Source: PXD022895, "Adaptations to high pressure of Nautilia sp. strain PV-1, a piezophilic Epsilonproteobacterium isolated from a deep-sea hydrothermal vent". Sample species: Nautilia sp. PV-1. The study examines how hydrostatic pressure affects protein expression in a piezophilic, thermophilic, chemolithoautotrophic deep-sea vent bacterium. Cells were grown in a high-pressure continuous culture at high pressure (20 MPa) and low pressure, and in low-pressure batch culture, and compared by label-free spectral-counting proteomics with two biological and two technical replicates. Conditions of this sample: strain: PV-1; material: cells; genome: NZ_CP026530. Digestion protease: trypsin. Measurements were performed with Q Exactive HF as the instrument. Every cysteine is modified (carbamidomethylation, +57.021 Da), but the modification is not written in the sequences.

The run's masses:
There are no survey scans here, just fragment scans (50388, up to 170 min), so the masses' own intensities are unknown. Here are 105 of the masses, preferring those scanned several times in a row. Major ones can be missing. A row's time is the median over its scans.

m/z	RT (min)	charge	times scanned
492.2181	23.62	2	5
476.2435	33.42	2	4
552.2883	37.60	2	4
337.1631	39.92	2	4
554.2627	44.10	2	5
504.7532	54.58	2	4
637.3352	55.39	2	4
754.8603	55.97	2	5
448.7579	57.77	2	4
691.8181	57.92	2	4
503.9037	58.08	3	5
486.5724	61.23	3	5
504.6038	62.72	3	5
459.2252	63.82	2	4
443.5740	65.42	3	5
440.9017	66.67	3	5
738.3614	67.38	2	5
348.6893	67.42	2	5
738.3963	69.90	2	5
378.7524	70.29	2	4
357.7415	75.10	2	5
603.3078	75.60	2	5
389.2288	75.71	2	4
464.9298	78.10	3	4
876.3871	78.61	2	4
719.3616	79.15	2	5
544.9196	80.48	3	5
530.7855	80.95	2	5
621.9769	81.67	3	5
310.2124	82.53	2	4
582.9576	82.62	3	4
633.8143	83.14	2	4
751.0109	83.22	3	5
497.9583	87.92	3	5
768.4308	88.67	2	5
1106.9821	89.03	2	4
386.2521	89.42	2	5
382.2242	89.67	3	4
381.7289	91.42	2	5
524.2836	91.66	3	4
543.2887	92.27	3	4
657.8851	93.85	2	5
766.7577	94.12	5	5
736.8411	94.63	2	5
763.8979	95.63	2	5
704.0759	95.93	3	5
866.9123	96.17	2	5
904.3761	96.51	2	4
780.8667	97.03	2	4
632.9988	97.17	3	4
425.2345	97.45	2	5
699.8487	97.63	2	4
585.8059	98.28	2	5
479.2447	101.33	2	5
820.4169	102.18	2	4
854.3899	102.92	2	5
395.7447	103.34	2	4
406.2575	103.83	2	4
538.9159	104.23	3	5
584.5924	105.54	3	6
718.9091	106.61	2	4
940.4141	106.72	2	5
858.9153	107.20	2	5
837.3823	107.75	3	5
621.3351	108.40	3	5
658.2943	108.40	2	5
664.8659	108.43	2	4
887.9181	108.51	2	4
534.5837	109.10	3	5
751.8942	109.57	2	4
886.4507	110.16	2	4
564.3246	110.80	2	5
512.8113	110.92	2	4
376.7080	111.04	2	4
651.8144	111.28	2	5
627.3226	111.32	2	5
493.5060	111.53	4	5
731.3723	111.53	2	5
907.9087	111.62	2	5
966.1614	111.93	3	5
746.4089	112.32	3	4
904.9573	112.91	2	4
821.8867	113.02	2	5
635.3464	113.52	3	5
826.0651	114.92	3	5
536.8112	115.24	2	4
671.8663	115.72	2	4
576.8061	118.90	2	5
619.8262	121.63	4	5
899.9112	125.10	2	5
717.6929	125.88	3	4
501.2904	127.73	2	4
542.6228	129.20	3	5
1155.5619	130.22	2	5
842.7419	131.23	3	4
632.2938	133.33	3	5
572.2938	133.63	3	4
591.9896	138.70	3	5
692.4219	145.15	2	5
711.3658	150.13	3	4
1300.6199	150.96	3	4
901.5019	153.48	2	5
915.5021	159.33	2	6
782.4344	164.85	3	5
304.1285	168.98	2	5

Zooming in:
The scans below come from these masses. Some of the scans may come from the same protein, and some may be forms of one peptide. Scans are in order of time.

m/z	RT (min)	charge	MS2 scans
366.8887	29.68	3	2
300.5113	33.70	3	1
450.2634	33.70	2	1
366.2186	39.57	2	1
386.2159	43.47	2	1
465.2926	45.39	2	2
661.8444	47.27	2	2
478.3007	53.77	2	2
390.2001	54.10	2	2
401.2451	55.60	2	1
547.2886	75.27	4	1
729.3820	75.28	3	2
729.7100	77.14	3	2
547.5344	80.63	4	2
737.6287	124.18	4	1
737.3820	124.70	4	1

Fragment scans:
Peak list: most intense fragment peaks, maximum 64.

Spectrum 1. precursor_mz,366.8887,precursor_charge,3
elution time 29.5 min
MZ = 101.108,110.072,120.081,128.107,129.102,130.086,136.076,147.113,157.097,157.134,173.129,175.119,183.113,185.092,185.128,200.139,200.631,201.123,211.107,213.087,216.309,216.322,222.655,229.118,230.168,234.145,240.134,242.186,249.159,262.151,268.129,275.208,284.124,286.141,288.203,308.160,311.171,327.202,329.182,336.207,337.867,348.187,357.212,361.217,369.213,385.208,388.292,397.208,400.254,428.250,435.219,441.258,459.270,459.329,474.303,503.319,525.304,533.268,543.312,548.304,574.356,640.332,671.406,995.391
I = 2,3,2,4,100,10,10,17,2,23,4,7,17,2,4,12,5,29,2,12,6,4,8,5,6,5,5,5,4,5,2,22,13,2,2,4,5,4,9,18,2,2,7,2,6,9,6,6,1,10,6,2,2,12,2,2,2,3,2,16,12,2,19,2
Best match: AKEVPDAIKK (almost certain, 99%)
Marked peaks: {"129.102": "y1-18", "275.208": "y2", "671.406": "y6", "336.207": "y6^2", "147.113": "y1", "183.113": "b2-17", "284.124": "int. PDA", "200.139": "b2", "459.329": "y4", "574.356": "y5", "130.086": "y1-17", "428.250": "b4", "329.182": "b3", "357.212": "int. KEV", "397.208": "int. PDAI", "388.292": "y3", "230.168": "y4^2", "311.171": "b3-18", "327.202": "y6-18^2", "361.217": "precursor-17^3", "525.304": "b5", "640.332": "b6", "441.258": "y8-18^2", "101.108": "imm. K", "400.254": "a4"}

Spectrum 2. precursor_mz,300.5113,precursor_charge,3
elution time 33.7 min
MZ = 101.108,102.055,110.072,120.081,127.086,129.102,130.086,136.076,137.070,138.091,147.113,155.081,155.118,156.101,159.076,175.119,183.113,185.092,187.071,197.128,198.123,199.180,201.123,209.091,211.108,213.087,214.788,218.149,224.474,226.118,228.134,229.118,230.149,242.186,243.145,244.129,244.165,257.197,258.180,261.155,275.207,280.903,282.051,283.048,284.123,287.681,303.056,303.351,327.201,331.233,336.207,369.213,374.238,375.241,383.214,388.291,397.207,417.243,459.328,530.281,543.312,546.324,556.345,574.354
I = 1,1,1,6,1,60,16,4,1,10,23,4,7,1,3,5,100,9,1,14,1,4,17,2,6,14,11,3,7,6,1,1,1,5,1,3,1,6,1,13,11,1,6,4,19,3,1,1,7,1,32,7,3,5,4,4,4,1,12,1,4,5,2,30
Compared with scan 1, the neutral mass is about 199.13 Da lighter. Shared peaks include that scan's y1, y2, y3, y4, y5 and y6^2. Moved by the same mass: scan 1's b4 to 229.118 (b2 here).
Best match: EVPDAIKK (almost certain, 99%)
Marked peaks: {"129.102": "y1-18", "336.207": "y6^2", "574.354": "y5", "147.113": "y1", "284.123": "int. PDA", "201.123": "a2", "130.086": "y1-17", "459.328": "y4", "275.207": "y2", "327.201": "y6-18^2", "224.474": "y6^3", "257.197": "y2-18", "211.108": "b2-18", "388.291": "y3", "397.207": "int. PDAI", "287.681": "y5^2", "556.345": "y5-18", "102.055": "a1", "258.180": "y2-17", "229.118": "b2", "101.108": "imm. K"}

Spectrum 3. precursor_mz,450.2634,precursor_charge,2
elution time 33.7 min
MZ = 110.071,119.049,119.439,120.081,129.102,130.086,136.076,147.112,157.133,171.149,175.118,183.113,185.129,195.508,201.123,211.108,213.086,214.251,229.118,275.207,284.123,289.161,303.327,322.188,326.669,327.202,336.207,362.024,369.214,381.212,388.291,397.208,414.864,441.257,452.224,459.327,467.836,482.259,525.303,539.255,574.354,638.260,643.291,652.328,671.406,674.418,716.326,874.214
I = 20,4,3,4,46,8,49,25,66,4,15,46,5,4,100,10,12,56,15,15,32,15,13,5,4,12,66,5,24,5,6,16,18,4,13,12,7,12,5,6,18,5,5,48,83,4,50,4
The same neutral mass as scan 2, in a different charge state and at about the same time. The peaks in common include scan 2's b2, y1, y2, y3, y4, y5 and y6^2.
Best match: EVPDAIKK (almost certain, 99%)
Marked peaks: {"201.123": "a2", "671.406": "y6", "336.207": "y6^2", "129.102": "y1-18", "284.123": "int. PDA", "147.112": "y1", "574.354": "y5", "397.208": "int. PDAI", "275.207": "y2", "229.118": "b2", "459.327": "y4", "327.202": "y6-18^2", "211.108": "b2-18", "130.086": "y1-17", "388.291": "y3", "525.303": "int. PDAIK", "441.257": "precursor-18^2"}

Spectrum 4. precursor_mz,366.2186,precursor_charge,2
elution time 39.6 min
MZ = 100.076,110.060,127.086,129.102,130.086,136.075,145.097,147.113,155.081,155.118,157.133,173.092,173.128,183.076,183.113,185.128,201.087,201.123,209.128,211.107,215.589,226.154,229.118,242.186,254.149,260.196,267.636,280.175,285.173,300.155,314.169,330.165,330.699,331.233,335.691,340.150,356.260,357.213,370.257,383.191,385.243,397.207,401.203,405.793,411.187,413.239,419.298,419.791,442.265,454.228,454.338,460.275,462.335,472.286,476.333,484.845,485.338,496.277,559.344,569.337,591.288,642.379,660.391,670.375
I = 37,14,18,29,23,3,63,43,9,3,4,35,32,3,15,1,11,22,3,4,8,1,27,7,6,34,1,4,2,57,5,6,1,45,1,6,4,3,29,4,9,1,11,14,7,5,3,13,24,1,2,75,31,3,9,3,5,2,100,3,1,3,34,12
Best match: ATVEALK (almost certain, 99%)
Marked peaks: {"559.344": "y5", "460.275": "y4", "145.097": "a2", "300.155": "int. VEA", "331.233": "y3", "147.113": "y1", "173.092": "b2", "260.196": "y2", "660.391": "y6", "173.128": "int. TV-28", "129.102": "y1-18", "229.118": "int. VE", "442.265": "y4-18", "130.086": "y1-17", "201.123": "int. TV", "183.113": "int. TV-18", "201.087": "int. EA", "401.203": "b4", "155.081": "b2-18", "242.186": "y2-18", "330.165": "int. TVE", "254.149": "b3-18", "413.239": "int. VEAL", "314.169": "int. EAL", "157.133": "int. AL-28", "383.191": "b4-18", "211.107": "int. VE-18", "280.175": "y5^2", "642.379": "y6-18", "183.076": "int. EA-18", "357.213": "precursor-18^2", "454.228": "b5-18", "330.699": "y6^2", "185.128": "int. AL"}

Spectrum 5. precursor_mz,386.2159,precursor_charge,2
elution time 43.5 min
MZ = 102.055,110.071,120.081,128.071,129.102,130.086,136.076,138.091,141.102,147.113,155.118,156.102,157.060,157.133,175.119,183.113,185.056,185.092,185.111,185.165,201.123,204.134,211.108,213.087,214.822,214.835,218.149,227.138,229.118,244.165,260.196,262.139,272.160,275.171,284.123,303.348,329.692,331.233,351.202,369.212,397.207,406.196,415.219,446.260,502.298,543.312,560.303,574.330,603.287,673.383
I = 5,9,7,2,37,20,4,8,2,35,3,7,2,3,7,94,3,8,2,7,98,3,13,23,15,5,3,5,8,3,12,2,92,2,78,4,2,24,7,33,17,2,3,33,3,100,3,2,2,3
Compared with scan 2, this peptide measures about 128.09 Da lighter. The peaks in common include scan 2's b2 and y1. Shifted by that mass, divided by the ion's charge: that scan's y3 to 260.196 (y2 here), y4 to 331.233 (y3 here), y5 to 446.260 (y4 here), y6^2 to 272.160 (y5^2 here).
Best match: EVPDAIK (highly likely, 95%)
Marked peaks: {"543.312": "y5", "201.123": "a2", "272.160": "y5^2", "284.123": "int. PDA", "129.102": "y1-18", "147.113": "y1", "446.260": "y4", "331.233": "y3", "213.087": "int. PD", "130.086": "y1-17", "397.207": "int. PDAI", "211.108": "b2-18", "260.196": "y2", "185.092": "int. PD-28", "229.118": "b2", "102.055": "a1"}

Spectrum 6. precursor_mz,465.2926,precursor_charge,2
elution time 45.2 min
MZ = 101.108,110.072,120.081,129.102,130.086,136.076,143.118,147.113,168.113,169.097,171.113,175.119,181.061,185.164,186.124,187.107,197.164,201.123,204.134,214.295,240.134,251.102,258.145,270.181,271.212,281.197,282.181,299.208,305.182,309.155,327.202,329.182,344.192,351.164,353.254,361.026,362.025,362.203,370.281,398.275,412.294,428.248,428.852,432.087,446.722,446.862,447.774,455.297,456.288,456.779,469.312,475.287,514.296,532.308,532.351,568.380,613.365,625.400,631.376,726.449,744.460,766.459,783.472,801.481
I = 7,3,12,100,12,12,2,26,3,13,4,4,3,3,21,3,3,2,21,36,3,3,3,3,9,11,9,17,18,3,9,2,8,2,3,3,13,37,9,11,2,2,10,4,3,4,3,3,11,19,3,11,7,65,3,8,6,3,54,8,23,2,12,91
Best match: KGIVGIGTGK (almost certain, 99%)
Marked peaks: {"129.102": "y1-18", "801.481": "y9", "532.308": "y6", "631.376": "y7", "362.203": "y4", "147.113": "y1", "744.460": "y8", "204.134": "y2", "186.124": "b2", "456.779": "precursor-17^2", "305.182": "y3", "299.208": "b3", "169.097": "b2-17", "783.472": "b9", "130.086": "y1-17", "475.287": "y5", "281.197": "b3-18", "456.288": "precursor-18^2", "398.275": "b4", "327.202": "int. GIVG", "282.181": "b3-17", "370.281": "a4", "271.212": "a3", "726.449": "b8", "344.192": "y4-18", "568.380": "b6", "101.108": "a1", "514.296": "y6-18", "613.365": "y7-18", "171.113": "int. GI", "258.145": "y6-17^2", "168.113": "b2-18", "625.400": "b7", "455.297": "b5", "270.181": "int. GIV", "187.107": "y2-17", "329.182": "int. GIGT", "143.118": "int. GI-28"}

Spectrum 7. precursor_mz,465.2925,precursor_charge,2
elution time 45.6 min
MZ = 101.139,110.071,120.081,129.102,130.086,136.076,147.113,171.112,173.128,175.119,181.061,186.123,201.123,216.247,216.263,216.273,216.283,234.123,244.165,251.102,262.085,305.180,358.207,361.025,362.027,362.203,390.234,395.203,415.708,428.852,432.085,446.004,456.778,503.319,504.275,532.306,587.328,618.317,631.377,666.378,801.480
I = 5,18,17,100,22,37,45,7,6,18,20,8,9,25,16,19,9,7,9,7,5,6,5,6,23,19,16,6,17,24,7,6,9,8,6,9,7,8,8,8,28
The same precursor as scan 6 and at about the same time. Recurring here: that scan's b2, y1, y3, y4, y6, y7 and y9.
Best match: KGIVGIGTGK (almost certain, 99%)
Marked peaks: {"129.102": "y1-18", "147.113": "y1", "801.480": "y9", "130.086": "y1-17", "362.203": "y4", "456.778": "precursor-17^2", "532.306": "y6", "631.377": "y7", "186.123": "b2", "305.180": "y3"}

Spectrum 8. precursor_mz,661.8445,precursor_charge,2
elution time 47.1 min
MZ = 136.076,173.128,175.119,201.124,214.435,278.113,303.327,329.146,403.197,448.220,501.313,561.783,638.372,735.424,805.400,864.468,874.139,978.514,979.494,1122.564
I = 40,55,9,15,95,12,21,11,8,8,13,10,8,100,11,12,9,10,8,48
Best match: SLGSNEPHNLVR (almost certain, 99%)
Marked peaks: {"735.424": "y6", "173.128": "a2", "1122.564": "y10", "201.124": "b2", "501.313": "y4", "864.468": "y7", "978.514": "y8", "561.783": "y10^2", "175.119": "y1", "638.372": "y5"}

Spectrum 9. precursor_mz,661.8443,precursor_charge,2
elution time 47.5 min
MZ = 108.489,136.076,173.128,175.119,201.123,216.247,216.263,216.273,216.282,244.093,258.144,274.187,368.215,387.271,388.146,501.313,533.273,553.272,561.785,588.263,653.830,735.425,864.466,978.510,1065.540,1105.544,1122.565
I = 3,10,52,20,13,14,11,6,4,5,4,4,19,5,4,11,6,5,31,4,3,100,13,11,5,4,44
Same precursor as scan 8 and at about the same time. Recurring here: scan 8's b2, y1, y4, y6, y7, y8, y10 and y10^2.
Best match: SLGSNEPHNLVR (almost certain, 99%)
Marked peaks: {"735.425": "y6", "173.128": "a2", "1122.565": "y10", "561.785": "y10^2", "175.119": "y1", "368.215": "y6^2", "201.123": "b2", "864.466": "y7", "501.313": "y4", "978.510": "y8", "533.273": "y9^2", "553.272": "y10-17^2", "387.271": "y3", "1065.540": "y9", "244.093": "int. NE", "588.263": "b6", "388.146": "int. GSNE", "258.144": "b3", "274.187": "y2", "1105.544": "y10-17"}

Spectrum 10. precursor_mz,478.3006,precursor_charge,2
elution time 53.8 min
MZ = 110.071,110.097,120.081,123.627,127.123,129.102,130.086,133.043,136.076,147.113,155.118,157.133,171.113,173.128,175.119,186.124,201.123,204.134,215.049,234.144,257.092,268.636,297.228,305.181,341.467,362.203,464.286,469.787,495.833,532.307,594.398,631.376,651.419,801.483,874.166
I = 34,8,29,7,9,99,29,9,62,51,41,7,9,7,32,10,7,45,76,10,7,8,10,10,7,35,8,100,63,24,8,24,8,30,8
Relative to scan 6, the neutral mass is about 26.02 Da heavier. The peaks in common include that scan's y1, y2, y3, y4, y6, y7 and y9. Shifted by that mass: scan 6's b6 to 594.398, b7 to 651.419.
Best match: (+26)-KGIVGIGTGK (highly likely, 90%)
Marked peaks: {"469.787": "precursor-17^2", "129.102": "y1-18", "147.113": "y1", "204.134": "y2", "155.118": "b1", "362.203": "y4", "801.483": "y9", "130.086": "y1-17", "631.376": "y7", "532.307": "y6", "305.181": "y3", "186.124": "y2-18", "297.228": "a3", "127.123": "a1", "171.113": "int. GI", "594.398": "b6", "651.419": "b7", "464.286": "b5-17"}

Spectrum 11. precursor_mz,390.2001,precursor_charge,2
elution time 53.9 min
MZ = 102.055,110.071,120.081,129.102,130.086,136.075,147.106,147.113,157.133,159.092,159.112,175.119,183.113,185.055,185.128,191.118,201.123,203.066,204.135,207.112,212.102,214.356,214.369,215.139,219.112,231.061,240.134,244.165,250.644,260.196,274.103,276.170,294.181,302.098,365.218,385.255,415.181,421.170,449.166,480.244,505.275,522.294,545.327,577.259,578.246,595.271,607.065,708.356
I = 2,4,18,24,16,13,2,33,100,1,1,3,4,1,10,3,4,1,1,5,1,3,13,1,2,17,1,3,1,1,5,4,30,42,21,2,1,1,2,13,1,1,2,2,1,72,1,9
Best match: AIDDAFK (almost certain, 99%)
Marked peaks: {"157.133": "a2", "595.271": "y5", "302.098": "int. DDA", "147.113": "y1", "294.181": "y2", "129.102": "y1-18", "365.218": "y3", "120.081": "imm. F", "231.061": "int. DD", "130.086": "y1-17", "480.244": "y4", "185.128": "b2", "708.356": "y6", "276.170": "y2-18", "191.118": "int. AF-28", "577.259": "y5-18", "449.166": "int. DDAF", "219.112": "int. AF", "415.181": "b4", "578.246": "y5-17", "203.066": "int. DD-28"}

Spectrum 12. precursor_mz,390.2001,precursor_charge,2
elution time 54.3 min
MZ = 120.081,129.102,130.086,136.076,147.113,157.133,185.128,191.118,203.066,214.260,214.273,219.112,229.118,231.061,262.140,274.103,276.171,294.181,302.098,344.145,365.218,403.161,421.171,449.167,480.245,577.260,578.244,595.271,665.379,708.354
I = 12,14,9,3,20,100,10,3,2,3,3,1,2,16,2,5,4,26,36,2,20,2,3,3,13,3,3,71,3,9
The same precursor as scan 11 and at about the same time. Recurring here: scan 11's b2, y1, y2, y3, y4, y5 and y6.
Best match: AIDDAFK (almost certain, 99%)
Marked peaks: {"157.133": "a2", "595.271": "y5", "302.098": "int. DDA", "294.181": "y2", "365.218": "y3", "147.113": "y1", "231.061": "int. DD", "129.102": "y1-18", "480.245": "y4", "120.081": "imm. F", "185.128": "b2", "130.086": "y1-17", "708.354": "y6", "276.171": "y2-18", "449.167": "int. DDAF", "191.118": "int. AF-28", "578.244": "y5-17", "577.260": "y5-18", "344.145": "int. IDD", "229.118": "int. ID", "203.066": "int. DD-28", "219.112": "int. AF"}

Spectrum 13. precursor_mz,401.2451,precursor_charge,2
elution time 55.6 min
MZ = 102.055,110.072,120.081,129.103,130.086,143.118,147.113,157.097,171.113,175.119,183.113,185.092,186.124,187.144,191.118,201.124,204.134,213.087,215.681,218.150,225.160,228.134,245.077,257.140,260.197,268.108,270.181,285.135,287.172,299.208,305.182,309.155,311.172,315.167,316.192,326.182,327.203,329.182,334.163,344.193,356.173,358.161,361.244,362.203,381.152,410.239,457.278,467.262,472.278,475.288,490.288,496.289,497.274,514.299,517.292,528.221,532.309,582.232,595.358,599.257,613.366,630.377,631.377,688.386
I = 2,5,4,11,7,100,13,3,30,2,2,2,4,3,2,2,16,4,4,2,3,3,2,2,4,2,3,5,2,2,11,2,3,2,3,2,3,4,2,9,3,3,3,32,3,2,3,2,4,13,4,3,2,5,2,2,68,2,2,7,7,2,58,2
Relative to scan 7, this peptide measures about 128.09 Da lighter. Shared peaks include scan 7's y1, y3, y4, y6 and y7.
Best match: GIVGIGTGK (almost certain, 99%)
Marked peaks: {"143.118": "a2", "532.309": "y6", "631.377": "y7", "362.203": "y4", "171.113": "b2", "204.134": "y2", "475.288": "y5", "147.113": "y1", "129.103": "y1-18", "305.182": "y3", "344.193": "y4-18", "613.366": "y7-18", "130.086": "y1-17", "514.299": "y6-18", "186.124": "y2-18", "329.182": "int. GIGT", "270.181": "b3", "457.278": "y5-18", "327.203": "b4", "316.192": "y7^2", "157.097": "int. VG", "228.134": "int. GIG", "287.172": "y3-18", "299.208": "a4"}
Probable second peptide in the scan: AFHQDIETLK, 3+, precursor 401.21. Ions: y2 260.197, b3 356.173, y3 361.244, y4 490.288, b5 599.257

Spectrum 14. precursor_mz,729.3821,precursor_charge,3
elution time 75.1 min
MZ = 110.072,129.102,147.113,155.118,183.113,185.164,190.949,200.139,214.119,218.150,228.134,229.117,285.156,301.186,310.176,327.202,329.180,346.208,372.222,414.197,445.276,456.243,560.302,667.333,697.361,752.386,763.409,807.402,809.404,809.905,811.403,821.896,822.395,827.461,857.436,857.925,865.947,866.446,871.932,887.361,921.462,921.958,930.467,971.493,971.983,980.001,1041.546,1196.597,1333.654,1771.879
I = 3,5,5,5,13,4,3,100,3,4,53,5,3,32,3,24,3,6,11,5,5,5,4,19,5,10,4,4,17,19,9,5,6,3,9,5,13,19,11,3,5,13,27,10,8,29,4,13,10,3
Best match: NLVEINGIHGNTINHDVQAK (almost certain, 99%)
Marked peaks: {"200.139": "a2", "228.134": "b2", "980.001": "y18^2", "930.467": "y17^2", "327.202": "b3", "866.446": "y16^2+i", "667.333": "y12^2", "809.905": "y15^2+i", "809.404": "y15^2", "1196.597": "y11", "921.958": "y17-17^2", "865.947": "y16^2", "1333.654": "y12", "752.386": "y14^2", "971.493": "y18-17^2", "811.403": "y7", "857.436": "y16-17^2", "346.208": "y3", "456.243": "b4", "129.102": "y1-18", "229.117": "int. VE", "445.276": "y4", "921.462": "y17-18^2", "147.113": "y1", "697.361": "y6", "414.197": "int. EING", "218.150": "y2", "560.302": "y5", "329.180": "y3-17", "110.072": "imm. H", "310.176": "b3-17", "285.156": "int. ING"}

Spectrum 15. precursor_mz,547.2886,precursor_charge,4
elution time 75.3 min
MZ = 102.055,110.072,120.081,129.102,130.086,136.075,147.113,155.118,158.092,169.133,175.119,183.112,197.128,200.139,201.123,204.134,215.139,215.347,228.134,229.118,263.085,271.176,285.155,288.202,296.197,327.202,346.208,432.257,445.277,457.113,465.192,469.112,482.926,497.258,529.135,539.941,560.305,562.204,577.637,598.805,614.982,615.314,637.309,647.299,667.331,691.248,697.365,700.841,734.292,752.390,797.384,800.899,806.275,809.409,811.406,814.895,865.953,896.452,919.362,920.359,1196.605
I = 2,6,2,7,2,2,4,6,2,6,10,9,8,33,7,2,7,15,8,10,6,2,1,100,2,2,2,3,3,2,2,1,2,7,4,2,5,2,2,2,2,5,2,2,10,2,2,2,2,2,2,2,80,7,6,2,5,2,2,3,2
Same neutral mass as scan 14, in a different charge state and at about the same time. The peaks in common include scan 14's y5, y6, y7, y11, y12^2, y14^2, y15^2 and y16^2.
Best match: NLVEINGIHGNTINHDVQAK (almost certain, 99%)
Marked peaks: {"200.139": "a2", "667.331": "y12^2", "228.134": "b2", "201.123": "y2-17", "129.102": "y1-18", "809.409": "y15^2", "110.072": "imm. H", "811.406": "y7", "865.953": "y16^2", "560.305": "y5", "147.113": "y1", "445.277": "y4", "800.899": "y15-17^2", "130.086": "y1-17", "598.805": "y11^2", "539.941": "y15^3", "327.202": "b3", "697.365": "y6", "1196.605": "y11", "346.208": "y3", "102.055": "imm. E", "577.637": "y16^3", "752.390": "y14^2", "482.926": "y13^3", "285.155": "int. ING"}

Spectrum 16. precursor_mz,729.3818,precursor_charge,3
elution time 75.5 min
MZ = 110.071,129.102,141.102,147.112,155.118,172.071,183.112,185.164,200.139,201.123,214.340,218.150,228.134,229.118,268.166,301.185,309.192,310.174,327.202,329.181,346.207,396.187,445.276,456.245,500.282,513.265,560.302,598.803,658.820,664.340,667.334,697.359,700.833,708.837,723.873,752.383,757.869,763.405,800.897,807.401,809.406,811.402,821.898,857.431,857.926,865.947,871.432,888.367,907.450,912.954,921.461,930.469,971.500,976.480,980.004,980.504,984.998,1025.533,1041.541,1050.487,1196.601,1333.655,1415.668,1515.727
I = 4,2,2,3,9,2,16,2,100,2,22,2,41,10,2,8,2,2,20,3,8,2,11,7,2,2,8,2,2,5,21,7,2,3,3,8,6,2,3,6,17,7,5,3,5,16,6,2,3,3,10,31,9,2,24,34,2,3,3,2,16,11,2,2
The same precursor as scan 14 and at about the same time. The peaks in common include that scan's y11, y12, y12^2, y14^2, y15^2, y16^2, y17^2 and y18^2.
Best match: NLVEINGIHGNTINHDVQAK (almost certain, 99%)
Marked peaks: {"200.139": "a2", "228.134": "b2", "980.504": "y18^2+i", "930.469": "y17^2", "980.004": "y18^2", "667.334": "y12^2", "327.202": "b3", "809.406": "y15^2", "865.947": "y16^2", "1196.601": "y11", "1333.655": "y12", "445.276": "y4", "921.461": "y17-18^2", "229.118": "int. VE", "346.207": "y3", "560.302": "y5", "752.383": "y14^2", "697.359": "y6", "456.245": "b4", "811.402": "y7", "871.432": "b16^2", "857.926": "y16-17^2+i", "110.071": "imm. H", "857.431": "y16-17^2", "329.181": "y3-17", "147.112": "y1", "800.897": "y15-17^2", "723.873": "y13^2", "1025.533": "y9", "310.174": "b3-17", "984.998": "b18^2", "201.123": "y2-17", "658.820": "y12-17^2", "976.480": "b18-17^2", "129.102": "y1-18", "218.150": "y2", "598.803": "y11^2", "172.071": "int. NG", "309.192": "b3-18"}

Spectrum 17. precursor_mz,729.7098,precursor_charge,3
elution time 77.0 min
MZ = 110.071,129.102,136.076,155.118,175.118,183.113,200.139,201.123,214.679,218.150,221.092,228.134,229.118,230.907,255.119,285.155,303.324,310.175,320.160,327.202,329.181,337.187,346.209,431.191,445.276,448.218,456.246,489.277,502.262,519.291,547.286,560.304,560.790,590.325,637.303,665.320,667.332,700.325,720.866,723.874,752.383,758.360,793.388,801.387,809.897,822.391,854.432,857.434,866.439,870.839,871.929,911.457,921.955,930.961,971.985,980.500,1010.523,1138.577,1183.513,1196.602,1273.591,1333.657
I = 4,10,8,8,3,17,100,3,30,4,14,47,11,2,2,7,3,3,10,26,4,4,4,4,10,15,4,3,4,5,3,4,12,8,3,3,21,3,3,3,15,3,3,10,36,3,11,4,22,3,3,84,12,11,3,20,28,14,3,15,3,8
Relative to scan 15, the neutral mass is about 0.98 Da heavier. Shared peaks include scan 15's b2, b3, y3, y4, y5, y11, y12^2 and y14^2. Moved by the same mass, divided by the ion's charge: scan 15's y15^2 to 809.897, y16^2 to 866.439.
Best match: NLVEIN(deam)GIHGNTINHDVQAK (almost certain, 99%)
Marked peaks: {"200.139": "a2", "228.134": "b2", "809.897": "y15^2", "327.202": "b3", "866.439": "y16^2", "667.332": "y12^2", "980.500": "y18^2", "752.383": "y14^2", "1196.602": "y11", "921.955": "y17-18^2", "930.961": "y17^2", "229.118": "int. VE", "129.102": "y1-18", "801.387": "y15-17^2", "445.276": "y4", "1333.657": "y12", "110.071": "imm. H", "857.434": "y16-18^2", "329.181": "y3-17", "560.304": "y5", "218.150": "y2", "456.246": "b4", "346.209": "y3", "723.874": "y13^2", "310.175": "b3-17", "971.985": "y18-17^2", "871.929": "b16^2", "793.388": "y7-18", "201.123": "y2-17"}

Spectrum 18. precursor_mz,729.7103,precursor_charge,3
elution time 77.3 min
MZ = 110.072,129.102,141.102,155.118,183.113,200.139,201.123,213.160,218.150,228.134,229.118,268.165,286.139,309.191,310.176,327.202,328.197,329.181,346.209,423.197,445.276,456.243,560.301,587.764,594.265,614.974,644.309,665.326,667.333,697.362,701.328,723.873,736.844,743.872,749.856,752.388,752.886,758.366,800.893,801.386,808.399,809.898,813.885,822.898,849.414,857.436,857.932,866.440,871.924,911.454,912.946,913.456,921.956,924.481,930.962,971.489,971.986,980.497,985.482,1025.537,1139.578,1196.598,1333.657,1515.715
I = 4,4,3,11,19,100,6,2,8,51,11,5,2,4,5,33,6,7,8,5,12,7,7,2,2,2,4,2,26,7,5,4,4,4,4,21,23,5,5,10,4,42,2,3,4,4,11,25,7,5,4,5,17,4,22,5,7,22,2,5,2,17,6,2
Same precursor as scan 17 and at about the same time. The peaks in common include scan 17's y12, y12^2, y13^2, y14^2, y15^2, y16^2, y17^2 and y18^2.
Best match: NLVEIN(deam)GIHGNTINHDVQAK (almost certain, 98%)
Marked peaks: {"200.139": "a2", "228.134": "b2", "809.898": "y15^2", "327.202": "b3", "667.333": "y12^2", "866.440": "y16^2", "752.886": "y14^2+i", "930.962": "y17^2", "980.497": "y18^2", "752.388": "y14^2", "921.956": "y17-18^2", "1196.598": "y11", "445.276": "y4", "229.118": "int. VE", "857.932": "y16-17^2", "801.386": "y15-17^2", "346.209": "y3", "218.150": "y2", "560.301": "y5", "971.986": "y18-17^2", "329.181": "y3-17", "456.243": "b4", "697.362": "y6", "871.924": "b16^2", "328.197": "y3-18", "201.123": "y2-17", "1333.657": "y12", "423.197": "int. N(deam)GIH", "971.489": "y18-18^2", "310.176": "b3-17", "1025.537": "y9", "913.456": "b17-17^2+i", "800.893": "y15-18^2", "857.436": "y16-18^2", "110.072": "imm. H", "129.102": "y1-18", "723.873": "y13^2", "309.191": "b3-18", "912.946": "b17-17^2", "924.481": "y8", "743.872": "y14-17^2", "985.482": "b18^2", "1139.578": "y10", "213.160": "int. LV", "286.139": "int. IN(deam)G"}

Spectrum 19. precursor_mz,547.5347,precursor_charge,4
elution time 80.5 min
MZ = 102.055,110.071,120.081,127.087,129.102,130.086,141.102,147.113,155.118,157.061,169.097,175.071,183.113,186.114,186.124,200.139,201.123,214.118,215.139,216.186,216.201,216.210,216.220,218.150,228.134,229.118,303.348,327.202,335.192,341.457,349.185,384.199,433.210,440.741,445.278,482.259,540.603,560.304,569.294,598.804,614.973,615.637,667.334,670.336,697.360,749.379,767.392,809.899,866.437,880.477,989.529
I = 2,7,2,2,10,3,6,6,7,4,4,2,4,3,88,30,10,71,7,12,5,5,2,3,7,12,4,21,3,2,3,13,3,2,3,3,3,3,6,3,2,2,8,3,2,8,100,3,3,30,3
The same neutral mass as scan 18, in a different charge state, but 3 min later. The peaks in common include that scan's b3, y2, y4, y5, y6, y12^2, y15^2 and y16^2.
Best match: NLVEIN(deam)GIHGNTINHDVQAK (highly likely, 90%)
Marked peaks: {"200.139": "a2", "327.202": "b3", "129.102": "y1-18", "201.123": "y2-17", "667.334": "y12^2", "228.134": "b2", "110.071": "imm. H", "147.113": "y1", "866.437": "y16^2", "809.899": "y15^2", "130.086": "y1-17", "560.304": "y5", "598.804": "y11^2", "218.150": "y2", "445.278": "y4", "349.185": "y6^2", "697.360": "y6", "102.055": "imm. E"}

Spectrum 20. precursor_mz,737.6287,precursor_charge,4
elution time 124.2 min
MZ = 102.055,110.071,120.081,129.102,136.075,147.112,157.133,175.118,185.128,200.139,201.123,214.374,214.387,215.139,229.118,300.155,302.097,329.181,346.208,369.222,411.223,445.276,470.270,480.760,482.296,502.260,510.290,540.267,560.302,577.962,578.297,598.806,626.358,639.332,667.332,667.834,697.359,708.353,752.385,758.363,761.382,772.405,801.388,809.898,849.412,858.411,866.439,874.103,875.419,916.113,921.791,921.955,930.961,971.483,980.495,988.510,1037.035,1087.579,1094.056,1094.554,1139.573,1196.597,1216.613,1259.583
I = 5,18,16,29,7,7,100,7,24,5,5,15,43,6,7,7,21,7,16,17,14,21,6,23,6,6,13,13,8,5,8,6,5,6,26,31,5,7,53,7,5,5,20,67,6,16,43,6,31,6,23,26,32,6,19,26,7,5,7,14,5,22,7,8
Compared with scan 19, the neutral mass is about 760.38 Da heavier. Recurring here: scan 19's y1, y4, y5, y6, y11^2, y12^2, y15^2 and y16^2. Shifted by that mass: that scan's b2 to 988.510 (b9 here), b3 to 1087.579 (b10 here).
Best match: AIDDAFKNLVEIN(deam)GIHGNTINHDVQAK (almost certain, 99%)
Marked peaks: {"157.133": "a2", "809.898": "y15^2", "752.385": "y14^2", "866.439": "y16^2", "930.961": "y17^2", "667.834": "y12^2+i", "875.419": "b8", "129.102": "y1-18", "921.955": "y17-18^2", "667.332": "y12^2", "988.510": "b9", "185.128": "b2", "921.791": "y25^3", "1196.597": "y11", "445.276": "y4", "302.097": "int. DDA", "801.388": "y15-17^2", "980.495": "y18^2", "110.071": "imm. H", "120.081": "imm. F", "346.208": "y3", "1094.554": "y20^2+i", "540.267": "y15^3", "560.302": "y5", "578.297": "y16^3+i", "1037.035": "y19^2", "1094.056": "y20^2", "329.181": "y3-17", "1216.613": "b11", "300.155": "b3", "147.112": "y1", "229.118": "int. ID", "971.483": "b9-17", "215.139": "int. TI", "598.806": "y11^2", "1139.573": "y10", "772.405": "y21^3", "102.055": "imm. E", "761.382": "b7", "577.962": "y16^3", "697.359": "y6", "201.123": "y2-17", "200.139": "y2-18", "1087.579": "b10"}

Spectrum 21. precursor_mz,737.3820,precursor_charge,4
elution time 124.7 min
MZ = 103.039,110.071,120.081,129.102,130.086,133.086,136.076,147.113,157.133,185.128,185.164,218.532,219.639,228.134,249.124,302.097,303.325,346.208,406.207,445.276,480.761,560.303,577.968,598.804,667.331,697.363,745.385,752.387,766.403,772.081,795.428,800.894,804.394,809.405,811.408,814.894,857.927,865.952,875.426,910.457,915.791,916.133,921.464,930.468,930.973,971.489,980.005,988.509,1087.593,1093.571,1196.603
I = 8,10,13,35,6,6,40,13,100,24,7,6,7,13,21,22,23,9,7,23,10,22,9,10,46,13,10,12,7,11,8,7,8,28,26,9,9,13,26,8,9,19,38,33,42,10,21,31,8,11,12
Relative to scan 20, the neutral mass is about 0.99 Da lighter. Shared peaks include scan 20's y3, y4, y5, y6, y11, y11^2, y12^2 and y14^2. Shifted by that mass, divided by the ion's charge: scan 20's y15^2 to 809.405, y16^2 to 865.952, y17^2 to 930.468, y18^2 to 980.005, y20^2 to 1093.571.
Best match: AIDDAFKNLVEINGIHGNTINHDVQAK (almost certain, 99%)
Marked peaks: {"157.133": "a2", "667.331": "y12^2", "930.973": "y17^2+i", "921.464": "y25^3", "129.102": "y1-18", "930.468": "y17^2", "988.509": "b9", "809.405": "y15^2", "875.426": "b8", "811.408": "y7", "185.128": "b2", "445.276": "y4", "302.097": "int. DDA", "560.303": "y5", "980.005": "y18^2", "147.113": "y1", "228.134": "int. NL", "120.081": "imm. F", "865.952": "y16^2", "697.363": "y6", "1196.603": "y11", "752.387": "y14^2", "772.081": "y21^3", "1093.571": "y20^2", "110.071": "imm. H", "598.804": "y11^2", "971.489": "b9-17", "346.208": "y3", "910.457": "b25^3", "800.894": "y15-17^2", "406.207": "y7^2", "130.086": "y1-17"}

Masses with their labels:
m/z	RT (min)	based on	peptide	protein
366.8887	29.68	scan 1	AKEVPDAIKK	rpsE
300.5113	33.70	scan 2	EVPDAIKK	rpsE
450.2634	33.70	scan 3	EVPDAIKK	rpsE
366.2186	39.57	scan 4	ATVEALK	rpsE
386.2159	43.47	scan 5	EVPDAIK	rpsE
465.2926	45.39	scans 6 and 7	KGIVGIGTGK	rpsE
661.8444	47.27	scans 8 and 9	SLGSNEPHNLVR	rpsE
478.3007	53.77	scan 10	(+26)-KGIVGIGTGK	rpsE
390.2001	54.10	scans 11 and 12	AIDDAFK	rpsE
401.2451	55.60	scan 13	GIVGIGTGK	rpsE
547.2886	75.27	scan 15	NLVEINGIHGNTINHDVQAK	rpsE
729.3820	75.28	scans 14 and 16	NLVEINGIHGNTINHDVQAK	rpsE
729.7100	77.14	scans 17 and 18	NLVEIN(deam)GIHGNTINHDVQAK	rpsE
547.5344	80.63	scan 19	NLVEIN(deam)GIHGNTINHDVQAK	rpsE
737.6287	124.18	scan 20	AIDDAFKNLVEIN(deam)GIHGNTINHDVQAK	rpsE
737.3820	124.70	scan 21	AIDDAFKNLVEINGIHGNTINHDVQAK	rpsE

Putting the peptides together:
- Scans 1, 2, 3, 4, 5, 6, 7, 8, 9, 10, 11, 12, 13, 14, 15, 16, 17, 18, 19, 20 and 21: 10 peptides of Small ribosomal subunit protein uS5 (rpsE, B9L6L6, Nautilia profundicola). These scans cover residues 48-94 and 133-151 of its 158 residues.